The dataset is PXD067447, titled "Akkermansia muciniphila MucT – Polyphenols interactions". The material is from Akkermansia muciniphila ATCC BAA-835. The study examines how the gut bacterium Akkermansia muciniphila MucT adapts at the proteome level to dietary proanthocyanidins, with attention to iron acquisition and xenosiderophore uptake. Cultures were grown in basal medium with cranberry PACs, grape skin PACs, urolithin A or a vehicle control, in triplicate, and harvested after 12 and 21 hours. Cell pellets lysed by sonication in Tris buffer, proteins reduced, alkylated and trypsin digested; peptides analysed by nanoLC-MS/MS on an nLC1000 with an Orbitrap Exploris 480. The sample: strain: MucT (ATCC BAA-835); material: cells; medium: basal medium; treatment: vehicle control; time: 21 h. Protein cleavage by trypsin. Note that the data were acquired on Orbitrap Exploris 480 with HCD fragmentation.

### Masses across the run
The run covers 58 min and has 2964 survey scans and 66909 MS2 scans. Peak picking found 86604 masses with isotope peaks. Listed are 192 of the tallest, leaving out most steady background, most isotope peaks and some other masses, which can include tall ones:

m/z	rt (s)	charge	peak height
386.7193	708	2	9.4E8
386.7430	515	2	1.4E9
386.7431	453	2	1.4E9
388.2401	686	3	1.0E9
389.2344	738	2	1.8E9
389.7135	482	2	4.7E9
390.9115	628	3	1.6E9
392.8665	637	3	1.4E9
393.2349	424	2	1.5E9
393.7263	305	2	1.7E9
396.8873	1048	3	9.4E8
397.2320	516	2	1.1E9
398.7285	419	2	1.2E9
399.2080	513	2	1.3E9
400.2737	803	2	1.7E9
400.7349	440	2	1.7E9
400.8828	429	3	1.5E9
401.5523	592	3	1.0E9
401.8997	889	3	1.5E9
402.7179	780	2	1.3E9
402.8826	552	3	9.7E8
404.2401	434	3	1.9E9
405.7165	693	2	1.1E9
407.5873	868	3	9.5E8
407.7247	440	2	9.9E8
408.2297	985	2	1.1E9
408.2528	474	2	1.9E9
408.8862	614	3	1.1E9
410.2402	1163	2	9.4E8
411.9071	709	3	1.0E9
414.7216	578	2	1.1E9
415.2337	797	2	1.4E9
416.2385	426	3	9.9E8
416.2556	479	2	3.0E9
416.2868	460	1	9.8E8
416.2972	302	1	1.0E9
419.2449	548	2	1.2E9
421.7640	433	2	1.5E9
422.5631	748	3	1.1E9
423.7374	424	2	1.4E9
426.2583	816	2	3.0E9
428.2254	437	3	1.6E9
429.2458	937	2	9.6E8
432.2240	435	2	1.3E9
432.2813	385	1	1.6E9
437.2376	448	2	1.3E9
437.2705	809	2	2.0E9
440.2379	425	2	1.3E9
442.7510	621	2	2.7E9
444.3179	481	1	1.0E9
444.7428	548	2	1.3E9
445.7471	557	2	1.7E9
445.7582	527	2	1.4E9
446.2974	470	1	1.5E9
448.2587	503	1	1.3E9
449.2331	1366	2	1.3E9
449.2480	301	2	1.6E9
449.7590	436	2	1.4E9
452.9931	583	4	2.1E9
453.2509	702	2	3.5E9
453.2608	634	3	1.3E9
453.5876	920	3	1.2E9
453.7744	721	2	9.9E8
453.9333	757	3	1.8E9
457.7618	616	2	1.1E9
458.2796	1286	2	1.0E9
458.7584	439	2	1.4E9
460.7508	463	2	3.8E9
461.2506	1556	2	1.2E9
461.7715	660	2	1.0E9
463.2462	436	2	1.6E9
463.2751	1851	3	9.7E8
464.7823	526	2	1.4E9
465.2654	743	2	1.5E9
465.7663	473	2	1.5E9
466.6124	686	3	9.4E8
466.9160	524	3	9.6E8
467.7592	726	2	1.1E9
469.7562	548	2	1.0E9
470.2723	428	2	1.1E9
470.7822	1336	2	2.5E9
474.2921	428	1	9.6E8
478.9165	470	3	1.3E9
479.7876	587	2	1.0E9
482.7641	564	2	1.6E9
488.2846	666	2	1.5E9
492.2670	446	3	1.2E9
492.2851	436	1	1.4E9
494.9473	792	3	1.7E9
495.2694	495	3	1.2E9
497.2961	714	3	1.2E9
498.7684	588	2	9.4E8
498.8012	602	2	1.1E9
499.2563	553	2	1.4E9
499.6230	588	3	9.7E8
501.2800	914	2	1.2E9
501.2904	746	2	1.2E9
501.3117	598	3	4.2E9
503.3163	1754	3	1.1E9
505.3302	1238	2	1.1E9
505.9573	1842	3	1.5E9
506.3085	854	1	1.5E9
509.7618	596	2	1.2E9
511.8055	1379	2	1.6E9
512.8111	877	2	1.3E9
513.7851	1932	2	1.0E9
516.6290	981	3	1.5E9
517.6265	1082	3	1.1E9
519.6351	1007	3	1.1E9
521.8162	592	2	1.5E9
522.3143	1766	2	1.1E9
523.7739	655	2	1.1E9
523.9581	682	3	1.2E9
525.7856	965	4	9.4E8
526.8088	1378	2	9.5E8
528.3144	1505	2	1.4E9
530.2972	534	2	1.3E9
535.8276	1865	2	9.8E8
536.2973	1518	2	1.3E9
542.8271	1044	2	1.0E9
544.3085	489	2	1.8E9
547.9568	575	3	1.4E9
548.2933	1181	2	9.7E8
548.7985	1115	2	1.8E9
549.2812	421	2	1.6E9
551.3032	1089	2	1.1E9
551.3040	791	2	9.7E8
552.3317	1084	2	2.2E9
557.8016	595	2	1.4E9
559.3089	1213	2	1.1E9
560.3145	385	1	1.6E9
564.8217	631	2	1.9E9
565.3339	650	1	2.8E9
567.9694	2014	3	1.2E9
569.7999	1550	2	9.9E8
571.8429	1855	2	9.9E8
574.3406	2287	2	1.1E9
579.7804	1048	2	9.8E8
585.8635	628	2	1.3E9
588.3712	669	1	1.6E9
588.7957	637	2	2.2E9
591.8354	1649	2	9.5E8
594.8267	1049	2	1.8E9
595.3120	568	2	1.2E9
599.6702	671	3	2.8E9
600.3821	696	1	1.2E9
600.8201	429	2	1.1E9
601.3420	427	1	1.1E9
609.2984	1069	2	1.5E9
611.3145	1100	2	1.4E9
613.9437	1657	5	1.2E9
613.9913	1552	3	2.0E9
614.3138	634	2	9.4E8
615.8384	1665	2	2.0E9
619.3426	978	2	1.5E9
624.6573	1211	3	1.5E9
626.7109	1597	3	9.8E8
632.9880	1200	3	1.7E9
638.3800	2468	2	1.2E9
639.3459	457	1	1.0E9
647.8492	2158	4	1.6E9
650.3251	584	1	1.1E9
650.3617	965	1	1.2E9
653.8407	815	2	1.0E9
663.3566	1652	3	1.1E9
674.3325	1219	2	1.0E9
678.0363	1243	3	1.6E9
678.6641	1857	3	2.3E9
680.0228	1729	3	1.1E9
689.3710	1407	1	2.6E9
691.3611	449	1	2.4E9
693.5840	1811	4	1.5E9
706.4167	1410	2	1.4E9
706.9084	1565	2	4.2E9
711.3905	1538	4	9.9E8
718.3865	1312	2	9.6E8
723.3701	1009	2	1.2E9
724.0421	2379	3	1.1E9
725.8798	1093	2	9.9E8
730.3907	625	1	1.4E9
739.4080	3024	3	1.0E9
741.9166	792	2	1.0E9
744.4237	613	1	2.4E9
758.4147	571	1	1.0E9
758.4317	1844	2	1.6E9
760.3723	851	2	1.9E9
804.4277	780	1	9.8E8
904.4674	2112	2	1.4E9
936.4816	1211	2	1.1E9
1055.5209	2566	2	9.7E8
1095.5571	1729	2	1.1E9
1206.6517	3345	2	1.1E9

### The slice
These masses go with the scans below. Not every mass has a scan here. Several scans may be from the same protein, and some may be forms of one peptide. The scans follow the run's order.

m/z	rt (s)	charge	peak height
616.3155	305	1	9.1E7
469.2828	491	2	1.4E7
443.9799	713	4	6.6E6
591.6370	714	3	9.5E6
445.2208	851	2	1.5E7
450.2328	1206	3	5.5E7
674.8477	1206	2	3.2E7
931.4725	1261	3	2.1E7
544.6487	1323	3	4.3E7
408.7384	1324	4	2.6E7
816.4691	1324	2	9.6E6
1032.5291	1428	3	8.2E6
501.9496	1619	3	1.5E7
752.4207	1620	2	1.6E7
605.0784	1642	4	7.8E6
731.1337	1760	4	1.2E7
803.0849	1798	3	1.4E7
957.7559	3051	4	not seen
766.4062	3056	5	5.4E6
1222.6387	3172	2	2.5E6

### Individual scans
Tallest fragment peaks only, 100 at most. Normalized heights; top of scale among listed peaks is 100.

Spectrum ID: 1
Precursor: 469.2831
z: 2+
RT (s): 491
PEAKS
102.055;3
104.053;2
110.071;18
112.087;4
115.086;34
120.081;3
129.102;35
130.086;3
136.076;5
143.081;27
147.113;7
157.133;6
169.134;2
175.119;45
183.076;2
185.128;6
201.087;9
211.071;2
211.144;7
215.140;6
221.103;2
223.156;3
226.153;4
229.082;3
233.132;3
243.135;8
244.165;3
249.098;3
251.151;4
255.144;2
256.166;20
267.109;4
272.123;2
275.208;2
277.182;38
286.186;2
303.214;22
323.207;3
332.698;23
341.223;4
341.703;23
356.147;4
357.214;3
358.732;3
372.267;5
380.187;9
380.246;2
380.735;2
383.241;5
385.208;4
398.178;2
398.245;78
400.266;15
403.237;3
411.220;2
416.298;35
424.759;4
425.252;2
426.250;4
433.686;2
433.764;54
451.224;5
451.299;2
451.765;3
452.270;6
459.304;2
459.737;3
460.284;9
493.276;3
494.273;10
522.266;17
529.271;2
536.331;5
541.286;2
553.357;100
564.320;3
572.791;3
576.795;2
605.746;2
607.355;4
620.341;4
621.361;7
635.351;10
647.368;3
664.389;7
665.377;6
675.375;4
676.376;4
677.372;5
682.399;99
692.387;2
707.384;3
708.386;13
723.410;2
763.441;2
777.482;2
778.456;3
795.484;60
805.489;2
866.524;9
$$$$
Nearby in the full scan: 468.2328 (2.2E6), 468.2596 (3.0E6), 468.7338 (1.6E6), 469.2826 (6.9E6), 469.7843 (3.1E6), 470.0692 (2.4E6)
Proposed sequence: AALEHIKR
Probability: 0.99
Source protein: Uncharacterized protein (Amuc_1731, B2UMJ3)
Assignments: {"Imm-E": 102.055, "Imm-H": 110.071, "Imm-R-NH3": 112.087, "a2": 115.086, "b2": 143.081, "int(AL-CO)": 157.133, "y1": 175.119, "int(AL)": 185.128, "int(LE-CO)": 215.140, "int(HI-CO)": 223.156, "int(LE)": 243.135, "int(EH-H2O)": 249.098, "int(HI)": 251.151, "b3": 256.166, "int(EH)": 267.109, "y4²⁺": 277.182, "y2-NH3": 286.186, "y2": 303.214, "y5-H2O²⁺": 332.698, "y5²⁺": 341.703, "a4": 357.214, "b4": 385.208, "y6²⁺": 398.245, "y3": 416.298, "y7-H2O²⁺": 424.759, "y7-NH3²⁺": 425.252, "y7²⁺": 433.764, "int(LEHI)": 493.276, "a5": 494.273, "b5": 522.266, "y4-NH3": 536.331, "y4": 553.357, "a6": 607.355, "b6": 635.351, "y5-H2O": 664.389, "y5-NH3": 665.377, "y5": 682.399, "b7": 763.441, "y6-NH3": 778.456, "y6": 795.484, "y7": 866.524}

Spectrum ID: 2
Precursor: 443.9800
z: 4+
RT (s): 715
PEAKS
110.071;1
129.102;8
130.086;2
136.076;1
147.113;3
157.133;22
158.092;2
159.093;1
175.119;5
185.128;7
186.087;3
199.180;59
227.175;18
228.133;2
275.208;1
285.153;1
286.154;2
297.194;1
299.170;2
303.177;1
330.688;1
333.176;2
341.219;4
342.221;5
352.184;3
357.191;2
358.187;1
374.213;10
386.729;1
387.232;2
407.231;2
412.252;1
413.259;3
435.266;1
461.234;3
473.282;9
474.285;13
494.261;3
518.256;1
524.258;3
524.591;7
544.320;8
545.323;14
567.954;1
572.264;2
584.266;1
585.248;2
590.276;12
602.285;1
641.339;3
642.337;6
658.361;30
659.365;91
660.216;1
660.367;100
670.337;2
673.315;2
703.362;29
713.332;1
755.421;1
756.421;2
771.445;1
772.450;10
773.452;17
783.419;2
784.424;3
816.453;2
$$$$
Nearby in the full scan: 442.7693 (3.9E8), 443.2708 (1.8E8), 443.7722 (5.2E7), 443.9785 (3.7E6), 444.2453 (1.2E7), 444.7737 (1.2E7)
Proposed sequence: ALQEKTDWKHEPYK
Probability: 0.90
Source protein: Uncharacterized protein (Amuc_1731, B2UMJ3)
Assignments: {"Imm-H": 110.071, "y1-H2O": 129.102, "y1-NH3": 130.086, "Imm-Y": 136.076, "y1": 147.113, "a2": 157.133, "Imm-W": 159.093, "b2": 185.128, "y3": 407.231, "y7²⁺": 494.261, "y4-H2O": 518.256, "y13³⁺": 567.954, "y9²⁺": 602.285, "y6-H2O": 783.419}
Probable co-eluting peptide: IINAVAQR, charge 2, m/z 442.77; its peaks: y1 175.119, b2 227.175, y2 303.177, b3 341.219, y3 374.213, b4 412.252, y4 473.282, y5 544.320, y6 658.361, y7 771.445

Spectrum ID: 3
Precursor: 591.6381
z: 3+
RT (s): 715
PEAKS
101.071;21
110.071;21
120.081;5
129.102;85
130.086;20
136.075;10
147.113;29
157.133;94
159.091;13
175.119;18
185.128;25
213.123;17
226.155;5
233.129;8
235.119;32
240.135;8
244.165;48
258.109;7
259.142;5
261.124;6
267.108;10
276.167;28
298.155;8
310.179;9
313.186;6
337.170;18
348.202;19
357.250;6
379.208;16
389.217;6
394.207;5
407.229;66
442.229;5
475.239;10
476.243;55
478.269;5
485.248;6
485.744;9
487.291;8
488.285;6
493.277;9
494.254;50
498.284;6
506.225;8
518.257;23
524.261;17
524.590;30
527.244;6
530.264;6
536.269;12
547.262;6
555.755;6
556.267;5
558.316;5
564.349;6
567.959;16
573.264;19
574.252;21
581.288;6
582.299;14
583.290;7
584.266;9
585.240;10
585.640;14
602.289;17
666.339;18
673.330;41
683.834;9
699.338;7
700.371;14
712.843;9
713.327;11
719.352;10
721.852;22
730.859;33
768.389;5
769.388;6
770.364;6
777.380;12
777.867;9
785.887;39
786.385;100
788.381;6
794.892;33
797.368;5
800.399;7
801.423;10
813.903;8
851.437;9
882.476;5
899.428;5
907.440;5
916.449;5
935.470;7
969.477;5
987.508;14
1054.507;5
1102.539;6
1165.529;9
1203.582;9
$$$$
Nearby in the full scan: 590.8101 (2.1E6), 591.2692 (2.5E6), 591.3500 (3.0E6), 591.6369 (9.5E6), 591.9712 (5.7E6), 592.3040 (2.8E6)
The same neutral mass as scan 2, in a different charge state and at about the same time. Recurring here: that scan's b2, y1, y3, y7²⁺, y9²⁺ and y13³⁺.
Proposed sequence: ALQEKTDWKHEPYK
Probability: 0.99
Source protein: Uncharacterized protein (Amuc_1731, B2UMJ3)
Assignments: {"Imm-Q": 101.071, "Imm-H": 110.071, "y1-H2O": 129.102, "y1-NH3": 130.086, "Imm-Y": 136.075, "y1": 147.113, "a2": 157.133, "Imm-W": 159.091, "b2": 185.128, "int(PY-CO)": 233.129, "int(QE)": 258.109, "int(PY)": 261.124, "int(HE)": 267.108, "y2": 310.179, "b3": 313.186, "y5²⁺": 337.170, "y3-H2O": 389.217, "y3": 407.229, "b4": 442.229, "y7-H2O²⁺": 485.248, "y7-NH3²⁺": 485.744, "y7²⁺": 494.254, "y4-H2O": 518.257, "y12³⁺": 530.264, "y4": 536.269, "y13³⁺": 567.959, "parent-H2O³⁺": 585.640, "y9²⁺": 602.289, "y10²⁺": 666.339, "y5": 673.330, "b11²⁺": 683.834, "y11-H2O²⁺": 721.852, "y11²⁺": 730.859, "b7-H2O": 768.389, "y12-H2O²⁺": 785.887, "b7": 786.385, "y12²⁺": 794.892, "y6": 801.423, "b13²⁺": 813.903, "y13²⁺": 851.437, "y7-H2O": 969.477, "y7": 987.508, "y8": 1102.539, "y9": 1203.582}

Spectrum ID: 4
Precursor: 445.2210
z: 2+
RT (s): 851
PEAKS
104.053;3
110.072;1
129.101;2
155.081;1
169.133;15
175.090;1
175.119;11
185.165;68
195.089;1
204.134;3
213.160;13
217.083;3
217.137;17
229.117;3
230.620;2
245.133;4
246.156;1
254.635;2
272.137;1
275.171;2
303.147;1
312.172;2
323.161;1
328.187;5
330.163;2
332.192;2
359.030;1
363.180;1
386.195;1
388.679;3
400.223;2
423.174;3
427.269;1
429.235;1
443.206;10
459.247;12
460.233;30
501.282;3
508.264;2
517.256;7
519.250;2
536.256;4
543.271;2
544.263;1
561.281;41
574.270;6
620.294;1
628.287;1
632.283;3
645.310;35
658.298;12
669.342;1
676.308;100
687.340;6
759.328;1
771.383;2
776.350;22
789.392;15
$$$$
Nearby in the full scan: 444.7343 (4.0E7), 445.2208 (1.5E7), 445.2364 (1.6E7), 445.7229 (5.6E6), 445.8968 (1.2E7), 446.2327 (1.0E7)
Proposed sequence: IMADFHR
Probability: 0.99
Source protein: Uncharacterized protein (Amuc_1731, B2UMJ3)
Assignments: {"Imm-M": 104.053, "Imm-H": 110.072, "y1": 175.119, "a2": 217.137, "b2": 245.133, "y5²⁺": 323.161, "y6²⁺": 388.679, "y3": 459.247, "y4": 574.270, "y5-NH3": 628.287, "y5": 645.310, "y6-NH3": 759.328, "y6": 776.350}
Probable co-eluting peptide: VIDTPGMR, charge 2, m/z 444.73; its peaks: b2 213.160, b3 328.187, y3 363.180, b4 429.235, y4 460.233, y5 561.281, y6 676.308, y7 789.392

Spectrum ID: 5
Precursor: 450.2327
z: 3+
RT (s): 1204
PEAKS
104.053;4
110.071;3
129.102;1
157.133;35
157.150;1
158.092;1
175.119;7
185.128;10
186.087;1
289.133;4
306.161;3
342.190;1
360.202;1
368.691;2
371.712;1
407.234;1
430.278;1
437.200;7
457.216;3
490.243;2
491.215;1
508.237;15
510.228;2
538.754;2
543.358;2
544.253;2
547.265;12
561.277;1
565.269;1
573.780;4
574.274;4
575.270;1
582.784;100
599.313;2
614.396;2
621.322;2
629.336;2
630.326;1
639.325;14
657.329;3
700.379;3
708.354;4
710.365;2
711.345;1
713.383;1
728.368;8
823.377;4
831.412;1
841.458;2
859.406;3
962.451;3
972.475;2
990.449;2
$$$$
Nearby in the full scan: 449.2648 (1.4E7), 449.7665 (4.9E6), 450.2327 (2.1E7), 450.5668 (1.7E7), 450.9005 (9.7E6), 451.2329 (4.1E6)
Proposed sequence: ALANRDSLAMMR
Probability: 0.99
Source protein: Uncharacterized protein (Amuc_1731, B2UMJ3)
Assignments: {"Imm-M": 104.053, "a2": 157.133, "y1-NH3": 158.092, "y1": 175.119, "b2": 185.128, "int(AN)": 186.087, "y2-NH3": 289.133, "y2": 306.161, "int(ANR)": 342.190, "y3": 437.200, "int(ANRD)": 457.216, "y8²⁺": 490.243, "y4-NH3": 491.215, "y4": 508.237, "y9-NH3²⁺": 538.754, "y9²⁺": 547.265, "y10-H2O²⁺": 573.780, "y10-NH3²⁺": 574.274, "y10²⁺": 582.784, "y5": 621.322, "y11-H2O²⁺": 630.326, "y11²⁺": 639.325, "y6": 708.354, "b7-NH3": 711.345, "b7": 728.368, "y7": 823.377, "b8": 841.458, "y8-NH3": 962.451}
Probable co-eluting peptide: RAELEHALALAR, charge 3, m/z 450.59; its peaks: y4 430.278, y5 543.358, b5 599.313, y6 614.396

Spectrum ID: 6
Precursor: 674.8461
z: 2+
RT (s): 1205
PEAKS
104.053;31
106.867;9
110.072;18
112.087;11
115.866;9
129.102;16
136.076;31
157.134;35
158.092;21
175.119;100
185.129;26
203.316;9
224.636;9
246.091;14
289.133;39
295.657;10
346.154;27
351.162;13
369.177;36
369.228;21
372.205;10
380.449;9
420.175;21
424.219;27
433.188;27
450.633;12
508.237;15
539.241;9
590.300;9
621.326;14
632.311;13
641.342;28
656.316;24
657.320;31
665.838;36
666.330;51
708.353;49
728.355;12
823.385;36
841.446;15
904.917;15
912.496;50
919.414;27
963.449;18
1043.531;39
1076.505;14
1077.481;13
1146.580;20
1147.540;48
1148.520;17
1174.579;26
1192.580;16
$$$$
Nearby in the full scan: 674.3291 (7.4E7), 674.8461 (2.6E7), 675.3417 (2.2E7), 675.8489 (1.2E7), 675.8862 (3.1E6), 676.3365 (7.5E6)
The same neutral mass as scan 5, at another charge and at about the same time. The peaks in common include that scan's b2, b7, b8, y1, y4, y5, y6 and y7.
Proposed sequence: ALANRDSLAMMR
Probability: 0.99
Source protein: Uncharacterized protein (Amuc_1731, B2UMJ3)
Assignments: {"Imm-M": 104.053, "Imm-R-NH3": 112.087, "a2": 157.134, "y1-NH3": 158.092, "y1": 175.119, "b2": 185.129, "y2-NH3": 289.133, "y3-NH3": 420.175, "y4": 508.237, "y5": 621.326, "b6": 641.342, "parent-H2O²⁺": 665.838, "parent-NH3²⁺": 666.330, "y6": 708.353, "b7": 728.355, "y7": 823.385, "b8": 841.446, "b9": 912.496, "b10": 1043.531, "y9-NH3": 1076.505, "a11": 1146.580, "y10-NH3": 1147.540, "b11": 1174.579}

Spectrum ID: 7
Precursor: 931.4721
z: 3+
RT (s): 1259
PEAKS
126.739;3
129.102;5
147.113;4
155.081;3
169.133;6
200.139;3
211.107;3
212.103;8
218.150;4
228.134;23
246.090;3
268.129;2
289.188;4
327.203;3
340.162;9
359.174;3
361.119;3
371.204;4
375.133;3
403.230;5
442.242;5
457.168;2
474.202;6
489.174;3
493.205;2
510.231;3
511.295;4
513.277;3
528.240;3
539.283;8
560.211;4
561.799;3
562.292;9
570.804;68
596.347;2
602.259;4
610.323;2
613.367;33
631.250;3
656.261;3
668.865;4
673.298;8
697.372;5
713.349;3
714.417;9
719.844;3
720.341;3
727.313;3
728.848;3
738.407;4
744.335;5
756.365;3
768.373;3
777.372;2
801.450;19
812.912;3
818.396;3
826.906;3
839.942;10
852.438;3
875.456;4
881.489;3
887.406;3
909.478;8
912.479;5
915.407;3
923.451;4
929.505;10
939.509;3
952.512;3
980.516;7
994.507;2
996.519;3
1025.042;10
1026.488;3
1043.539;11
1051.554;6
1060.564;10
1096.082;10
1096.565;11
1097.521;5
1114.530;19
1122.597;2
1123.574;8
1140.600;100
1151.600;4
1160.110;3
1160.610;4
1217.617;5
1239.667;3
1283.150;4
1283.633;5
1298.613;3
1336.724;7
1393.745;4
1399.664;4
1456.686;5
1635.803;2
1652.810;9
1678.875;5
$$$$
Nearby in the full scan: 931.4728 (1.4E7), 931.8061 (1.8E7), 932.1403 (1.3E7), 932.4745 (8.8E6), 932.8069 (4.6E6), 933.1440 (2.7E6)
Proposed sequence: INMDQAAGNKAPSTGPVPNQSTPLNAAK
Probability: 0.99
Source protein: Uncharacterized protein (Amuc_1731, B2UMJ3)
Assignments: {"y1-H2O": 129.102, "y1": 147.113, "int(GP)": 155.081, "a2": 200.139, "b2-NH3": 211.107, "int(PN)": 212.103, "y2": 218.150, "b2": 228.134, "int(NM)": 246.090, "y3": 289.188, "int(PNQ)": 340.162, "b3": 359.174, "int(NMD)": 361.119, "int(AGNK)": 371.204, "int(MDQ)": 375.133, "y4": 403.230, "b4": 474.202, "int(NMDQ)": 489.174, "y10-H2O²⁺": 513.277, "int(PNQST)": 528.240, "int(PSTGPV)": 539.283, "y11-H2O²⁺": 561.799, "y11-NH3²⁺": 562.292, "y11²⁺": 570.804, "y6-NH3": 596.347, "b5": 602.259, "y6": 613.367, "y13²⁺": 668.865, "b6": 673.298, "y14²⁺": 697.372, "y7": 714.417, "b15-H2O²⁺": 719.844, "b15-H2O²⁺ isotope": 720.341, "b7-NH3": 727.313, "b15²⁺": 728.848, "b7": 744.335, "b16-H2O²⁺": 768.373, "b16²⁺": 777.372, "y8": 801.450, "b17-NH3²⁺": 818.396, "b17²⁺": 826.906, "y17²⁺": 839.942, "y18²⁺": 875.456, "a9": 887.406, "y9-NH3": 912.479, "b9": 915.407, "b19-H2O²⁺": 923.451, "y9": 929.505, "y19²⁺": 939.509, "y20²⁺": 996.519, "y21²⁺": 1025.042, "y10": 1043.539, "y22-H2O²⁺": 1051.554, "y22²⁺": 1060.564, "y23²⁺": 1096.082, "b11": 1114.530, "y11-H2O": 1122.597, "y11-NH3": 1123.574, "y11": 1140.600, "y24-NH3²⁺": 1151.600, "y24²⁺": 1160.110, "y24²⁺ isotope": 1160.610, "y25²⁺": 1217.617, "y12": 1239.667, "y26²⁺": 1283.150, "b13": 1298.613, "y13": 1336.724, "y14": 1393.745, "b14": 1399.664, "b15": 1456.686, "b17": 1652.810, "y17": 1678.875}

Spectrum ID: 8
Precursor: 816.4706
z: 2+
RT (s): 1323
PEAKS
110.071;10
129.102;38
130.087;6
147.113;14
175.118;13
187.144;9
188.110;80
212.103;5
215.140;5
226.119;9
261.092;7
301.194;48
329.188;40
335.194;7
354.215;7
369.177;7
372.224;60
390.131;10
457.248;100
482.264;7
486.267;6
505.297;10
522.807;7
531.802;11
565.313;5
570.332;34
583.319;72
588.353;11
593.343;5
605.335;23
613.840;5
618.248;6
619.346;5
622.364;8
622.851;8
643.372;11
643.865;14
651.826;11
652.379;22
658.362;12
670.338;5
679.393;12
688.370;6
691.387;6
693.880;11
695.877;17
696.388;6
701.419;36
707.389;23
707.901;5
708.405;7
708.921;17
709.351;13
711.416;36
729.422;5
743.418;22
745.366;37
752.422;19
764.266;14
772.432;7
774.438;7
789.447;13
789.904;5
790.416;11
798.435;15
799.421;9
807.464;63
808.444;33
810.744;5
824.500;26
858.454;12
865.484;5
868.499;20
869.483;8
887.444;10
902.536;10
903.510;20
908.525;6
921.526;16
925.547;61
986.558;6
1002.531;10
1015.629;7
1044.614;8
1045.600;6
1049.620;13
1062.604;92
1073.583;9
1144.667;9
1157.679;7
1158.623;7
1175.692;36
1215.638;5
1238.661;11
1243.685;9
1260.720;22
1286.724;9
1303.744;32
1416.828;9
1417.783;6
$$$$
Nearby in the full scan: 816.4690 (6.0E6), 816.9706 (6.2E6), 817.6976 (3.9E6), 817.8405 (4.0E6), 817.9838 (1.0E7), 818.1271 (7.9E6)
Proposed sequence: KIFGLAHQYSVAAVK
Probability: 0.99
Source protein: Uncharacterized protein (Amuc_1731, B2UMJ3)
Assignments: {"Imm-H": 110.071, "y1-H2O": 129.102, "y1-NH3": 130.087, "y1": 147.113, "b3-NH3": 372.224, "b11-H2O²⁺": 613.840, "b11²⁺": 622.851, "b12²⁺": 658.362, "b13²⁺": 693.880, "y13²⁺": 695.877, "b14²⁺": 743.418, "y14²⁺": 752.422, "parent-H2O²⁺": 807.464, "y8": 865.484, "y9": 1002.531, "y10": 1073.583, "y12": 1243.685}

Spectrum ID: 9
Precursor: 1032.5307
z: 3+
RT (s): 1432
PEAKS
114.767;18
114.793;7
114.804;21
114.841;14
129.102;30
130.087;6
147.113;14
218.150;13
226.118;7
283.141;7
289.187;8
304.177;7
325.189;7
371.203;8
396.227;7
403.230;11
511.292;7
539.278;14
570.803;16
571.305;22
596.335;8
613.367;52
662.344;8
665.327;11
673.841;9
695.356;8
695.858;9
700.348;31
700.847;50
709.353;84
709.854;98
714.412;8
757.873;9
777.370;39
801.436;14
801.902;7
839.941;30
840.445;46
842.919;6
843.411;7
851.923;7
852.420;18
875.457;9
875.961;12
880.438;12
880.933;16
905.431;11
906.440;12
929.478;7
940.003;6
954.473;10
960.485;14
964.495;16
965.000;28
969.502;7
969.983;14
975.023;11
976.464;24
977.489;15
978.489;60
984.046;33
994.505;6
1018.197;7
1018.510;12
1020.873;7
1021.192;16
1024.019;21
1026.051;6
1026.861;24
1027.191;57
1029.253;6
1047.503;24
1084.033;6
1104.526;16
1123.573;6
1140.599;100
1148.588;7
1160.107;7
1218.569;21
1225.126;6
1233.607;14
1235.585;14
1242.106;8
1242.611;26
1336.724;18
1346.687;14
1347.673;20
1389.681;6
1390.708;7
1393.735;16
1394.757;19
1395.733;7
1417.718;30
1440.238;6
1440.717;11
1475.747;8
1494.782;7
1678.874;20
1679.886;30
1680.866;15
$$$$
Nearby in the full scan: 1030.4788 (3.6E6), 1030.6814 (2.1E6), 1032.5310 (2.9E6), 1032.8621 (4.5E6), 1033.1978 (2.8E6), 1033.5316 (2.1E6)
Relative to scan 7, the neutral mass is about 303.18 Da heavier. Recurring here: that scan's y11, y11²⁺, y13, y14, y17, y17²⁺, y18²⁺ and y24²⁺. Shifted by that mass: scan 7's b3 to 662.344 (b5 here), b4 to 777.370 (b6 here), b5 to 905.431 (b7 here), b6 to 976.464 (b8 here), b7 to 1047.503 (b9 here).
Proposed sequence: FRINMDQAAGNKAPSTGPVPNQSTPLNAAK
Probability: 0.99
Source protein: Uncharacterized protein (Amuc_1731, B2UMJ3)
Assignments: {"y1-H2O": 129.102, "y1-NH3": 130.087, "y1": 147.113, "y2": 218.150, "y3": 289.187, "b2": 304.177, "int(PLN)": 325.189, "int(AGNK)": 371.203, "int(PLNA)": 396.227, "y4": 403.230, "y11²⁺": 570.803, "y11²⁺ isotope": 571.305, "y6-NH3": 596.335, "y6": 613.367, "b5": 662.344, "b12-NH3²⁺": 665.327, "b12²⁺": 673.841, "b13-H2O²⁺": 700.348, "b13-NH3²⁺": 700.847, "b13²⁺": 709.353, "b13²⁺ isotope": 709.854, "y7": 714.412, "b14²⁺": 757.873, "b6": 777.370, "y17²⁺": 839.941, "y17²⁺ isotope": 840.445, "b16-H2O²⁺": 842.919, "b16-NH3²⁺": 843.411, "b16²⁺": 851.923, "y18²⁺": 875.457, "y18²⁺ isotope": 875.961, "b17²⁺": 880.438, "b17²⁺ isotope": 880.933, "b7": 905.431, "b7 isotope": 906.440, "b19-NH3²⁺": 969.983, "b8": 976.464, "b19²⁺": 978.489, "b20-NH3²⁺": 1018.510, "parent-NH3³⁺": 1026.861, "parent-NH3³⁺ isotope": 1027.191, "b9": 1047.503, "b21²⁺": 1084.033, "b10": 1104.526, "y11-NH3": 1123.573, "y11": 1140.599, "y24²⁺": 1160.107, "b11": 1218.569, "b24-NH3²⁺": 1233.607, "b24²⁺": 1242.106, "y13": 1336.724, "y14": 1393.735, "y15": 1494.782, "y17": 1678.874, "y17 isotope": 1679.886}

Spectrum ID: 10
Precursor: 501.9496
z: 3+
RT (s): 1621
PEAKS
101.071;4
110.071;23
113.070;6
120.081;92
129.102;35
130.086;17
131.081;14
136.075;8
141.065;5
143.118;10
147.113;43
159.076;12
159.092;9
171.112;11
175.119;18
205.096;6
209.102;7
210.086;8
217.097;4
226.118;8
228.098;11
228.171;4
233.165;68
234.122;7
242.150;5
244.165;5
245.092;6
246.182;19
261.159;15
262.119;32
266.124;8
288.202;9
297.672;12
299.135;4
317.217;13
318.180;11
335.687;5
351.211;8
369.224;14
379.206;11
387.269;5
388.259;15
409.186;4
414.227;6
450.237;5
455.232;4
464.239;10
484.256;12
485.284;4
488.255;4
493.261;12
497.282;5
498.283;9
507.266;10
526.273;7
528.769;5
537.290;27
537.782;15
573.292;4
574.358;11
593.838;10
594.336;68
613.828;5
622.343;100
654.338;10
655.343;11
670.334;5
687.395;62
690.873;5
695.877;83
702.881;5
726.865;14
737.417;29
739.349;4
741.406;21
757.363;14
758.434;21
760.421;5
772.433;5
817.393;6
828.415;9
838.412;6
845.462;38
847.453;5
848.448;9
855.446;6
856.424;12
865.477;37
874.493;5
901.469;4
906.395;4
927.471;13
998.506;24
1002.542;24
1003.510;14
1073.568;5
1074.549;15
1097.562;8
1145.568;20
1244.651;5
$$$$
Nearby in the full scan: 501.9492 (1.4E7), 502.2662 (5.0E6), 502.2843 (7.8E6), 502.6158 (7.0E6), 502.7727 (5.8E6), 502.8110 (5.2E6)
Against scan 8, the neutral mass is about 128.10 Da lighter. Recurring here: that scan's y1, y8, y9, y10 and y13²⁺.
Proposed sequence: IFGLAHQYSVAAVK
Probability: 0.99
Source protein: Uncharacterized protein (Amuc_1731, B2UMJ3)
Assignments: {"Imm-Q": 101.071, "Imm-H": 110.071, "Imm-F": 120.081, "y1-H2O": 129.102, "y1-NH3": 130.086, "Imm-Y": 136.075, "int(GL-CO)": 143.118, "y1": 147.113, "int(GL)": 171.112, "int(FG)": 205.096, "int(AH)": 209.102, "a2": 233.165, "int(GLA)": 242.150, "y5²⁺": 244.165, "y2": 246.182, "b2": 261.159, "int(HQ)": 266.124, "y3": 317.217, "b3": 318.180, "int(GLAH)": 379.206, "y4": 388.259, "y9-NH3²⁺": 493.261, "y10-NH3²⁺": 528.769, "y10²⁺": 537.290, "y6": 574.358, "y11²⁺": 593.838, "y12-NH3²⁺": 613.828, "y12²⁺": 622.343, "y13²⁺": 695.877, "y7": 737.417, "y8-NH3": 848.448, "y8": 865.477, "y9": 1002.542, "y10": 1073.568}
Probable co-eluting peptide: KVFKFNFPQPPR, charge 3, m/z 502.28; its peaks: y1 175.119, b2 228.171, y3 369.224, y4 497.282, y5 594.336, y6 741.406, y7 855.446

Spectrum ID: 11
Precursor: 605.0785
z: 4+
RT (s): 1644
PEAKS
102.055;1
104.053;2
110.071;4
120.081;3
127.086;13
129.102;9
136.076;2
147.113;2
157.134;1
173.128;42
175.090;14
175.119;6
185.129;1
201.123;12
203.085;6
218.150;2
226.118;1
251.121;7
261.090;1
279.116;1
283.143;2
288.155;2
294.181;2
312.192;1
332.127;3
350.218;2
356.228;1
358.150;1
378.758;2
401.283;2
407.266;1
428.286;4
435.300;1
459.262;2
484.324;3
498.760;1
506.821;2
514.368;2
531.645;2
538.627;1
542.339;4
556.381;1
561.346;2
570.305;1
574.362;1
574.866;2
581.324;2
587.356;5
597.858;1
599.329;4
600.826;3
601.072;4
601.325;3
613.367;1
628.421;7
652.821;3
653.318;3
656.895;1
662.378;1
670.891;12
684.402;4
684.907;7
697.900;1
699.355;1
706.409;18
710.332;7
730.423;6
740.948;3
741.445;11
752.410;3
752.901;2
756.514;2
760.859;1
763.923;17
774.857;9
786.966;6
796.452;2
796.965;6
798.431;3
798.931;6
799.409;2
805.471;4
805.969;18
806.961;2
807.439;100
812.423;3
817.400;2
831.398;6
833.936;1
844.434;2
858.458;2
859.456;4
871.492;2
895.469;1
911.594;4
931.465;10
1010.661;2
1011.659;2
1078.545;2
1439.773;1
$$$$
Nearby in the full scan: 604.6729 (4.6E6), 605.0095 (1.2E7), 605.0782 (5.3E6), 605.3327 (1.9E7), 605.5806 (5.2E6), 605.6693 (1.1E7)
Proposed sequence: FRQENVRGTTDDELKNLLIR
Probability: 0.90
Source protein: Uncharacterized protein (Amuc_1731, B2UMJ3)
Assignments: {"Imm-E": 102.055, "Imm-F": 120.081, "y1": 175.119, "y6²⁺": 378.758, "y3": 401.283, "y7²⁺": 435.300, "y4": 514.368, "parent-NH3⁴⁺": 600.826, "parent-NH3⁴⁺ isotope": 601.072, "parent-NH3⁴⁺ 2nd isotope": 601.325, "y5": 628.421, "b11²⁺": 652.821, "b11²⁺ isotope": 653.318, "b12²⁺": 710.332, "y6": 756.514, "b13²⁺": 774.857, "b14²⁺": 831.398}
Probable co-eluting peptide: AMELGYHVLLEKPIAK, charge 3, m/z 604.68; its peaks: y1 147.113, b2 203.085, y2 218.150, b3 332.127, y4 428.286, y5 556.381, y8 911.594, y9 1010.661

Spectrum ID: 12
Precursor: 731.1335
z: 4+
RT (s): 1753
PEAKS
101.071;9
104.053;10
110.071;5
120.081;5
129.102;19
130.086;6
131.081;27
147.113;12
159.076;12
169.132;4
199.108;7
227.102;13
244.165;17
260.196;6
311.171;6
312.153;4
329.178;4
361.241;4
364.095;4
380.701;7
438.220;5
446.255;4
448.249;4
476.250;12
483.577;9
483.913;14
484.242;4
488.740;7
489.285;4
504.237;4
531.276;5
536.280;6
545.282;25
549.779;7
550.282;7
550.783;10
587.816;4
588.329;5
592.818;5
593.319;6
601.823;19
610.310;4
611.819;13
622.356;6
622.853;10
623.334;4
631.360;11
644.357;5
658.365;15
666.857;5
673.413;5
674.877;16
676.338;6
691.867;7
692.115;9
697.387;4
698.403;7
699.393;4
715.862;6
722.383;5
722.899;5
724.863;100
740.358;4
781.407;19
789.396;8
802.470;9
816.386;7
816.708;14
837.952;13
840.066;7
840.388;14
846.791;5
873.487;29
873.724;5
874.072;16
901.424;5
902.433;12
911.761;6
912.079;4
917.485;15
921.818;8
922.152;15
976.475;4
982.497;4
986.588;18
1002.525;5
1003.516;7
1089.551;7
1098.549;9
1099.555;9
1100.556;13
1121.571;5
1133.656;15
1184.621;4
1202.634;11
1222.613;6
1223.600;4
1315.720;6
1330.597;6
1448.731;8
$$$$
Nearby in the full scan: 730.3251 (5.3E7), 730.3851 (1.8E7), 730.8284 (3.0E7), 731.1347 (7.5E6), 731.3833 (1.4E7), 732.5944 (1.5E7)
Proposed sequence: SAPEKNYKDTILLPETGFPMRGDLTK
Probability: 0.90
Source protein: Isoleucine--tRNA ligase (ileS, B2UM84)
Assignments: {"Imm-M": 104.053, "Imm-F": 120.081, "y1-H2O": 129.102, "y1-NH3": 130.086, "a2": 131.081, "y1": 147.113, "b2": 159.076, "y3": 361.241, "y13³⁺": 483.577, "y13³⁺ isotope": 483.913, "y11²⁺": 611.819, "y12²⁺": 676.338, "y13-H2O²⁺": 715.862, "y13²⁺": 724.863, "y14²⁺": 781.407, "y15²⁺": 837.952, "y8": 917.485, "y24³⁺": 921.818, "y24³⁺ isotope": 922.152, "y18²⁺": 1002.525, "y10": 1121.571, "y11": 1222.613, "y13": 1448.731}

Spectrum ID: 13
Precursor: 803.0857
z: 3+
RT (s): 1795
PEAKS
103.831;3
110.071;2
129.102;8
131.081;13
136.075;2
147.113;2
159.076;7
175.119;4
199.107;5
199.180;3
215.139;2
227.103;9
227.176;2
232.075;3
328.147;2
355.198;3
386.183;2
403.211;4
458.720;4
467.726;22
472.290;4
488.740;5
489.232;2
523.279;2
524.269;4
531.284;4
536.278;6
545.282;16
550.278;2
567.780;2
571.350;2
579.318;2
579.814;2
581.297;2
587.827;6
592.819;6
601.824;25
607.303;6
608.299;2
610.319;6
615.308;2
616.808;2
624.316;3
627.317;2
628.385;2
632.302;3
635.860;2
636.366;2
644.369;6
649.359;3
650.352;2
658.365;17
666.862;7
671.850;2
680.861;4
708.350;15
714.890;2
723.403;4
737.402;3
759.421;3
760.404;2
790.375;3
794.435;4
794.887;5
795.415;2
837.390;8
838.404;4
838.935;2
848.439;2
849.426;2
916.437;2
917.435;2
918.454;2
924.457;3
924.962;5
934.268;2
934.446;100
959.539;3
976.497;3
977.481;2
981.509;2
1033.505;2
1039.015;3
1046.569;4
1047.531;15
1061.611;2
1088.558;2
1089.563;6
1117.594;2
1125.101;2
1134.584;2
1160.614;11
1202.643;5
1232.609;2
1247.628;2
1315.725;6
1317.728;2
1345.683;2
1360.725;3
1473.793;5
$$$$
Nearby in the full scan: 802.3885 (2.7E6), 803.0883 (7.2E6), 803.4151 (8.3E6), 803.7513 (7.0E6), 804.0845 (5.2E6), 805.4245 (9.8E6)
Against scan 12, the neutral mass is about 514.27 Da lighter. The peaks in common include scan 12's b2. Shifted by that mass, divided by the ion's charge: that scan's y8 to 403.211 (y3 here), y10 to 607.303 (y5 here), y11 to 708.350 (y6 here), y13 to 934.446 (y8 here), y13²⁺ to 467.726 (y8²⁺ here).
Proposed sequence: SAPEKNYKDTILLPETGFPMR
Probability: 0.99
Source protein: Isoleucine--tRNA ligase (ileS, B2UM84)
Assignments: {"a2": 131.081, "Imm-Y": 136.075, "b2": 159.076, "y1": 175.119, "int(PE-CO)": 199.107, "int(IL-CO)": 199.180, "int(TI)": 215.139, "int(PE)": 227.103, "int(IL)": 227.176, "int(PEK)": 355.198, "y3-NH3": 386.183, "y3": 403.211, "y8-H2O²⁺": 458.720, "y8²⁺": 467.726, "y9²⁺": 524.269, "y4": 550.278, "b10²⁺": 567.780, "y5": 607.303, "b11-H2O²⁺": 615.308, "b11²⁺": 624.316, "b6": 627.317, "int(PEKNY)": 632.302, "b12-H2O²⁺": 671.850, "b12²⁺": 680.861, "y6": 708.350, "b13²⁺": 737.402, "int(PEKNYK)": 760.404, "b7": 790.375, "y7": 837.390, "y8-H2O": 916.437, "y8-H2O isotope": 917.435, "y8": 934.446, "b9": 1033.505, "y9": 1047.531, "y10": 1160.614, "b11": 1247.628, "b12": 1360.725, "b13": 1473.793}

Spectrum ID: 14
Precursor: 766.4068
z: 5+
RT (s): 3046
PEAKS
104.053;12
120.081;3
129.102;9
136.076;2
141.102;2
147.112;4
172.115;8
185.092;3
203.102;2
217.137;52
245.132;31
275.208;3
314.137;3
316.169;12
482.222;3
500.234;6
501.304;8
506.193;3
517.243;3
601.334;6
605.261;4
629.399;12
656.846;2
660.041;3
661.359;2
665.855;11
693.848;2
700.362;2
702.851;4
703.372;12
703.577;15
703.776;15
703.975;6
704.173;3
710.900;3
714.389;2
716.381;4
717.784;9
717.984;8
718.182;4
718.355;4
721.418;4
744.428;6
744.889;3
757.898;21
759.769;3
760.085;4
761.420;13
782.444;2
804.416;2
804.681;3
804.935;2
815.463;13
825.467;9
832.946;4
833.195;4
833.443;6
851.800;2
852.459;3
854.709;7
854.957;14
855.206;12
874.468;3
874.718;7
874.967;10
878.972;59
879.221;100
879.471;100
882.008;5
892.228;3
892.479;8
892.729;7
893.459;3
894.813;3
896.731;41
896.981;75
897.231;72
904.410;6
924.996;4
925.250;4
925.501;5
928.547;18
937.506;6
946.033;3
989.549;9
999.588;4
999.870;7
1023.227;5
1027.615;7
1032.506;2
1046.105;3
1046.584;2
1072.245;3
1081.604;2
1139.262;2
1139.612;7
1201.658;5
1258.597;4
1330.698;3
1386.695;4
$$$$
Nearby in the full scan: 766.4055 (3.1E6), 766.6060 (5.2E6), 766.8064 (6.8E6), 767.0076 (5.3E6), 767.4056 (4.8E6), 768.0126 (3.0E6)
Proposed sequence: MLAPSNFASVKEFEDALSQLKTVMGRIPTPHTGVR
Probability: 0.99
Source protein: Uncharacterized protein (Amuc_1731, B2UMJ3)
Assignments: {"Imm-M": 104.053, "Imm-F": 120.081, "a2": 217.137, "b2": 245.132, "b3": 316.169, "y18³⁺": 660.041, "y12²⁺": 661.359, "b13-H2O²⁺": 702.851, "y32⁵⁺": 703.372, "y32⁵⁺ isotope": 703.577, "y32⁵⁺ 2nd isotope": 703.776, "y32⁵⁺ 3rd isotope": 703.975, "y13²⁺": 710.900, "y20³⁺": 721.418, "y21³⁺": 759.769, "y14²⁺": 761.420, "y15²⁺": 825.467, "y23³⁺": 851.800, "y16²⁺": 882.008, "y24³⁺": 894.813, "y25³⁺": 937.506, "y17²⁺": 946.033, "y18²⁺": 989.549, "y28³⁺": 1023.227, "y19²⁺": 1046.105, "y29³⁺": 1072.245, "y20²⁺": 1081.604, "y31³⁺": 1139.262, "b12-NH3": 1258.597}

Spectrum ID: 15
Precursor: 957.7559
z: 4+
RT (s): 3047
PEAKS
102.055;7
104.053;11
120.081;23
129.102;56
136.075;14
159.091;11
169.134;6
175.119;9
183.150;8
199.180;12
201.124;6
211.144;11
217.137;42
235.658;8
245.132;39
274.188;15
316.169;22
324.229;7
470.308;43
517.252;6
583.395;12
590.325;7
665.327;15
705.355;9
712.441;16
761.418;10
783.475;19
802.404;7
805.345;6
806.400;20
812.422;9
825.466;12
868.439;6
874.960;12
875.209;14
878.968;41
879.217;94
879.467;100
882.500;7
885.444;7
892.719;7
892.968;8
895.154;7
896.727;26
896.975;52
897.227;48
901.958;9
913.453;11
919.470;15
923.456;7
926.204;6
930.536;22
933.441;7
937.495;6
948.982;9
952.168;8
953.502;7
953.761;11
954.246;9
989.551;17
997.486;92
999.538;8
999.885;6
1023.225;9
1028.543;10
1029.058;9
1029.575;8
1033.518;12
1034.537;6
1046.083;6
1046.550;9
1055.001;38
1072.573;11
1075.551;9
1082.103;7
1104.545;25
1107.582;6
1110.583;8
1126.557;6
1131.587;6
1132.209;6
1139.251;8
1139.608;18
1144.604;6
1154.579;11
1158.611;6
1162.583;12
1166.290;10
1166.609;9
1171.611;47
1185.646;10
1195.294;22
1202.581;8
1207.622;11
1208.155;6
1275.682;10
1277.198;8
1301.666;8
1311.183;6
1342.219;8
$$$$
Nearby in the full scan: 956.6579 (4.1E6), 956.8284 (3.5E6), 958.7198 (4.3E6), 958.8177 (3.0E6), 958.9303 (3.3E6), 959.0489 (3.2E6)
The same neutral mass as scan 14, in a different charge state and at about the same time. The peaks in common include scan 14's b3, y14²⁺, y15²⁺, y18²⁺, y19²⁺, y25³⁺, y28³⁺ and y31³⁺.
Proposed sequence: MLAPSNFASVKEFEDALSQLKTVMGRIPTPHTGVR
Probability: 0.90
Source protein: Uncharacterized protein (Amuc_1731, B2UMJ3)
Assignments: {"Imm-E": 102.055, "Imm-M": 104.053, "Imm-F": 120.081, "y1": 175.119, "a2": 217.137, "b2": 245.132, "y2": 274.188, "b3": 316.169, "y14²⁺": 761.418, "y15²⁺": 825.466, "y32⁴⁺": 878.968, "y32⁴⁺ isotope": 879.217, "y32⁴⁺ 2nd isotope": 879.467, "y33⁴⁺": 896.727, "y33⁴⁺ isotope": 896.975, "y33⁴⁺ 2nd isotope": 897.227, "y25³⁺": 937.495, "parent-NH3⁴⁺": 953.502, "y18²⁺": 989.551, "y27³⁺": 999.538, "y28³⁺": 1023.225, "b19²⁺": 1033.518, "y19²⁺": 1046.083, "y31³⁺": 1139.251, "b32³⁺": 1166.609, "y32³⁺": 1171.611, "y33³⁺": 1195.294, "y23²⁺": 1277.198}

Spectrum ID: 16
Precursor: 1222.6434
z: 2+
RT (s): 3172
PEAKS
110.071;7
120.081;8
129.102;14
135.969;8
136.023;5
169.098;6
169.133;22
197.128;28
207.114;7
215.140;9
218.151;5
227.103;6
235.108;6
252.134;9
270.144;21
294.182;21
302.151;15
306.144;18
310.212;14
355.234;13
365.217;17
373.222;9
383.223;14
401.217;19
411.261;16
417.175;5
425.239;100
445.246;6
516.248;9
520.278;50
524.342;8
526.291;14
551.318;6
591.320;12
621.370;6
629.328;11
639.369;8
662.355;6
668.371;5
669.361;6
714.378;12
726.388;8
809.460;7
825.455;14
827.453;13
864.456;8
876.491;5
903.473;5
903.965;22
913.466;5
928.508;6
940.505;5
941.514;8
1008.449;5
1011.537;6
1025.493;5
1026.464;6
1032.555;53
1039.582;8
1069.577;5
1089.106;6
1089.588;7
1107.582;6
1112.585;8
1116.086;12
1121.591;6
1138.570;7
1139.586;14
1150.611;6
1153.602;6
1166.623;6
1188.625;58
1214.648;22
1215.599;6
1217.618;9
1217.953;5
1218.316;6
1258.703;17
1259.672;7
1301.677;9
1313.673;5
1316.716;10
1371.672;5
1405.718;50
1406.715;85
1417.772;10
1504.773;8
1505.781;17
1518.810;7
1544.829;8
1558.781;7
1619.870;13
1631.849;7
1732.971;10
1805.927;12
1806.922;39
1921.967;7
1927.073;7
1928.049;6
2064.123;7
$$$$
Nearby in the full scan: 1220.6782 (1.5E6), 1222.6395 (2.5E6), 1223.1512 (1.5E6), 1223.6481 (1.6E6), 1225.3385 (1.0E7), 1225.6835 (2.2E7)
Proposed sequence: unknown

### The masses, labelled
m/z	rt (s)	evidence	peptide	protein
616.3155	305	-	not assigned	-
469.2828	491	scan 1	AALEHIKR	Uncharacterized protein (B2UMJ3)
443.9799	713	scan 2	ALQEKTDWKHEPYK	Uncharacterized protein (B2UMJ3)
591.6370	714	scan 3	ALQEKTDWKHEPYK	Uncharacterized protein (B2UMJ3)
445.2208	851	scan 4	IMADFHR	Uncharacterized protein (B2UMJ3)
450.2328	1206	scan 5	ALANRDSLAMMR	Uncharacterized protein (B2UMJ3)
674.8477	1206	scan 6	ALANRDSLAMMR	Uncharacterized protein (B2UMJ3)
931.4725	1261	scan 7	INMDQAAGNKAPSTGPVPNQSTPLNAAK	Uncharacterized protein (B2UMJ3)
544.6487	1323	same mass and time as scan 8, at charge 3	KIFGLAHQYSVAAVK	Uncharacterized protein (B2UMJ3)
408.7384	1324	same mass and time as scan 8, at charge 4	KIFGLAHQYSVAAVK	Uncharacterized protein (B2UMJ3)
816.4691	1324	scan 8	KIFGLAHQYSVAAVK	Uncharacterized protein (B2UMJ3)
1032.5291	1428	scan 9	FRINMDQAAGNKAPSTGPVPNQSTPLNAAK	Uncharacterized protein (B2UMJ3)
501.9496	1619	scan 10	IFGLAHQYSVAAVK	Uncharacterized protein (B2UMJ3)
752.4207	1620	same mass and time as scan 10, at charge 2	IFGLAHQYSVAAVK	Uncharacterized protein (B2UMJ3)
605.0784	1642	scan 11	FRQENVRGTTDDELKNLLIR	Uncharacterized protein (B2UMJ3)
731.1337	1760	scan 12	SAPEKNYKDTILLPETGFPMRGDLTK	ileS
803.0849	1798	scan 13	SAPEKNYKDTILLPETGFPMR	ileS
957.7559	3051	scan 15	MLAPSNFASVKEFEDALSQLKTVMGRIPTPHTGVR	Uncharacterized protein (B2UMJ3)
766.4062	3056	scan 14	MLAPSNFASVKEFEDALSQLKTVMGRIPTPHTGVR	Uncharacterized protein (B2UMJ3)
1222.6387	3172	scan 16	not assigned	-

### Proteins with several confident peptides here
- Scans 1, 2, 3, 4, 5, 6, 7, 8, 9, 10, 11, 14 and 15: 10 peptides of Uncharacterized protein (Amuc_1731, B2UMJ3). These scans cover residues 31-60, 65-78, 192-234, 399-405 and 425-471 of its 540 residues.
- Scans 12 and 13: 2 peptides of Isoleucine--tRNA ligase (ileS, B2UM84). These scans cover residues 2-27 of its 909 residues.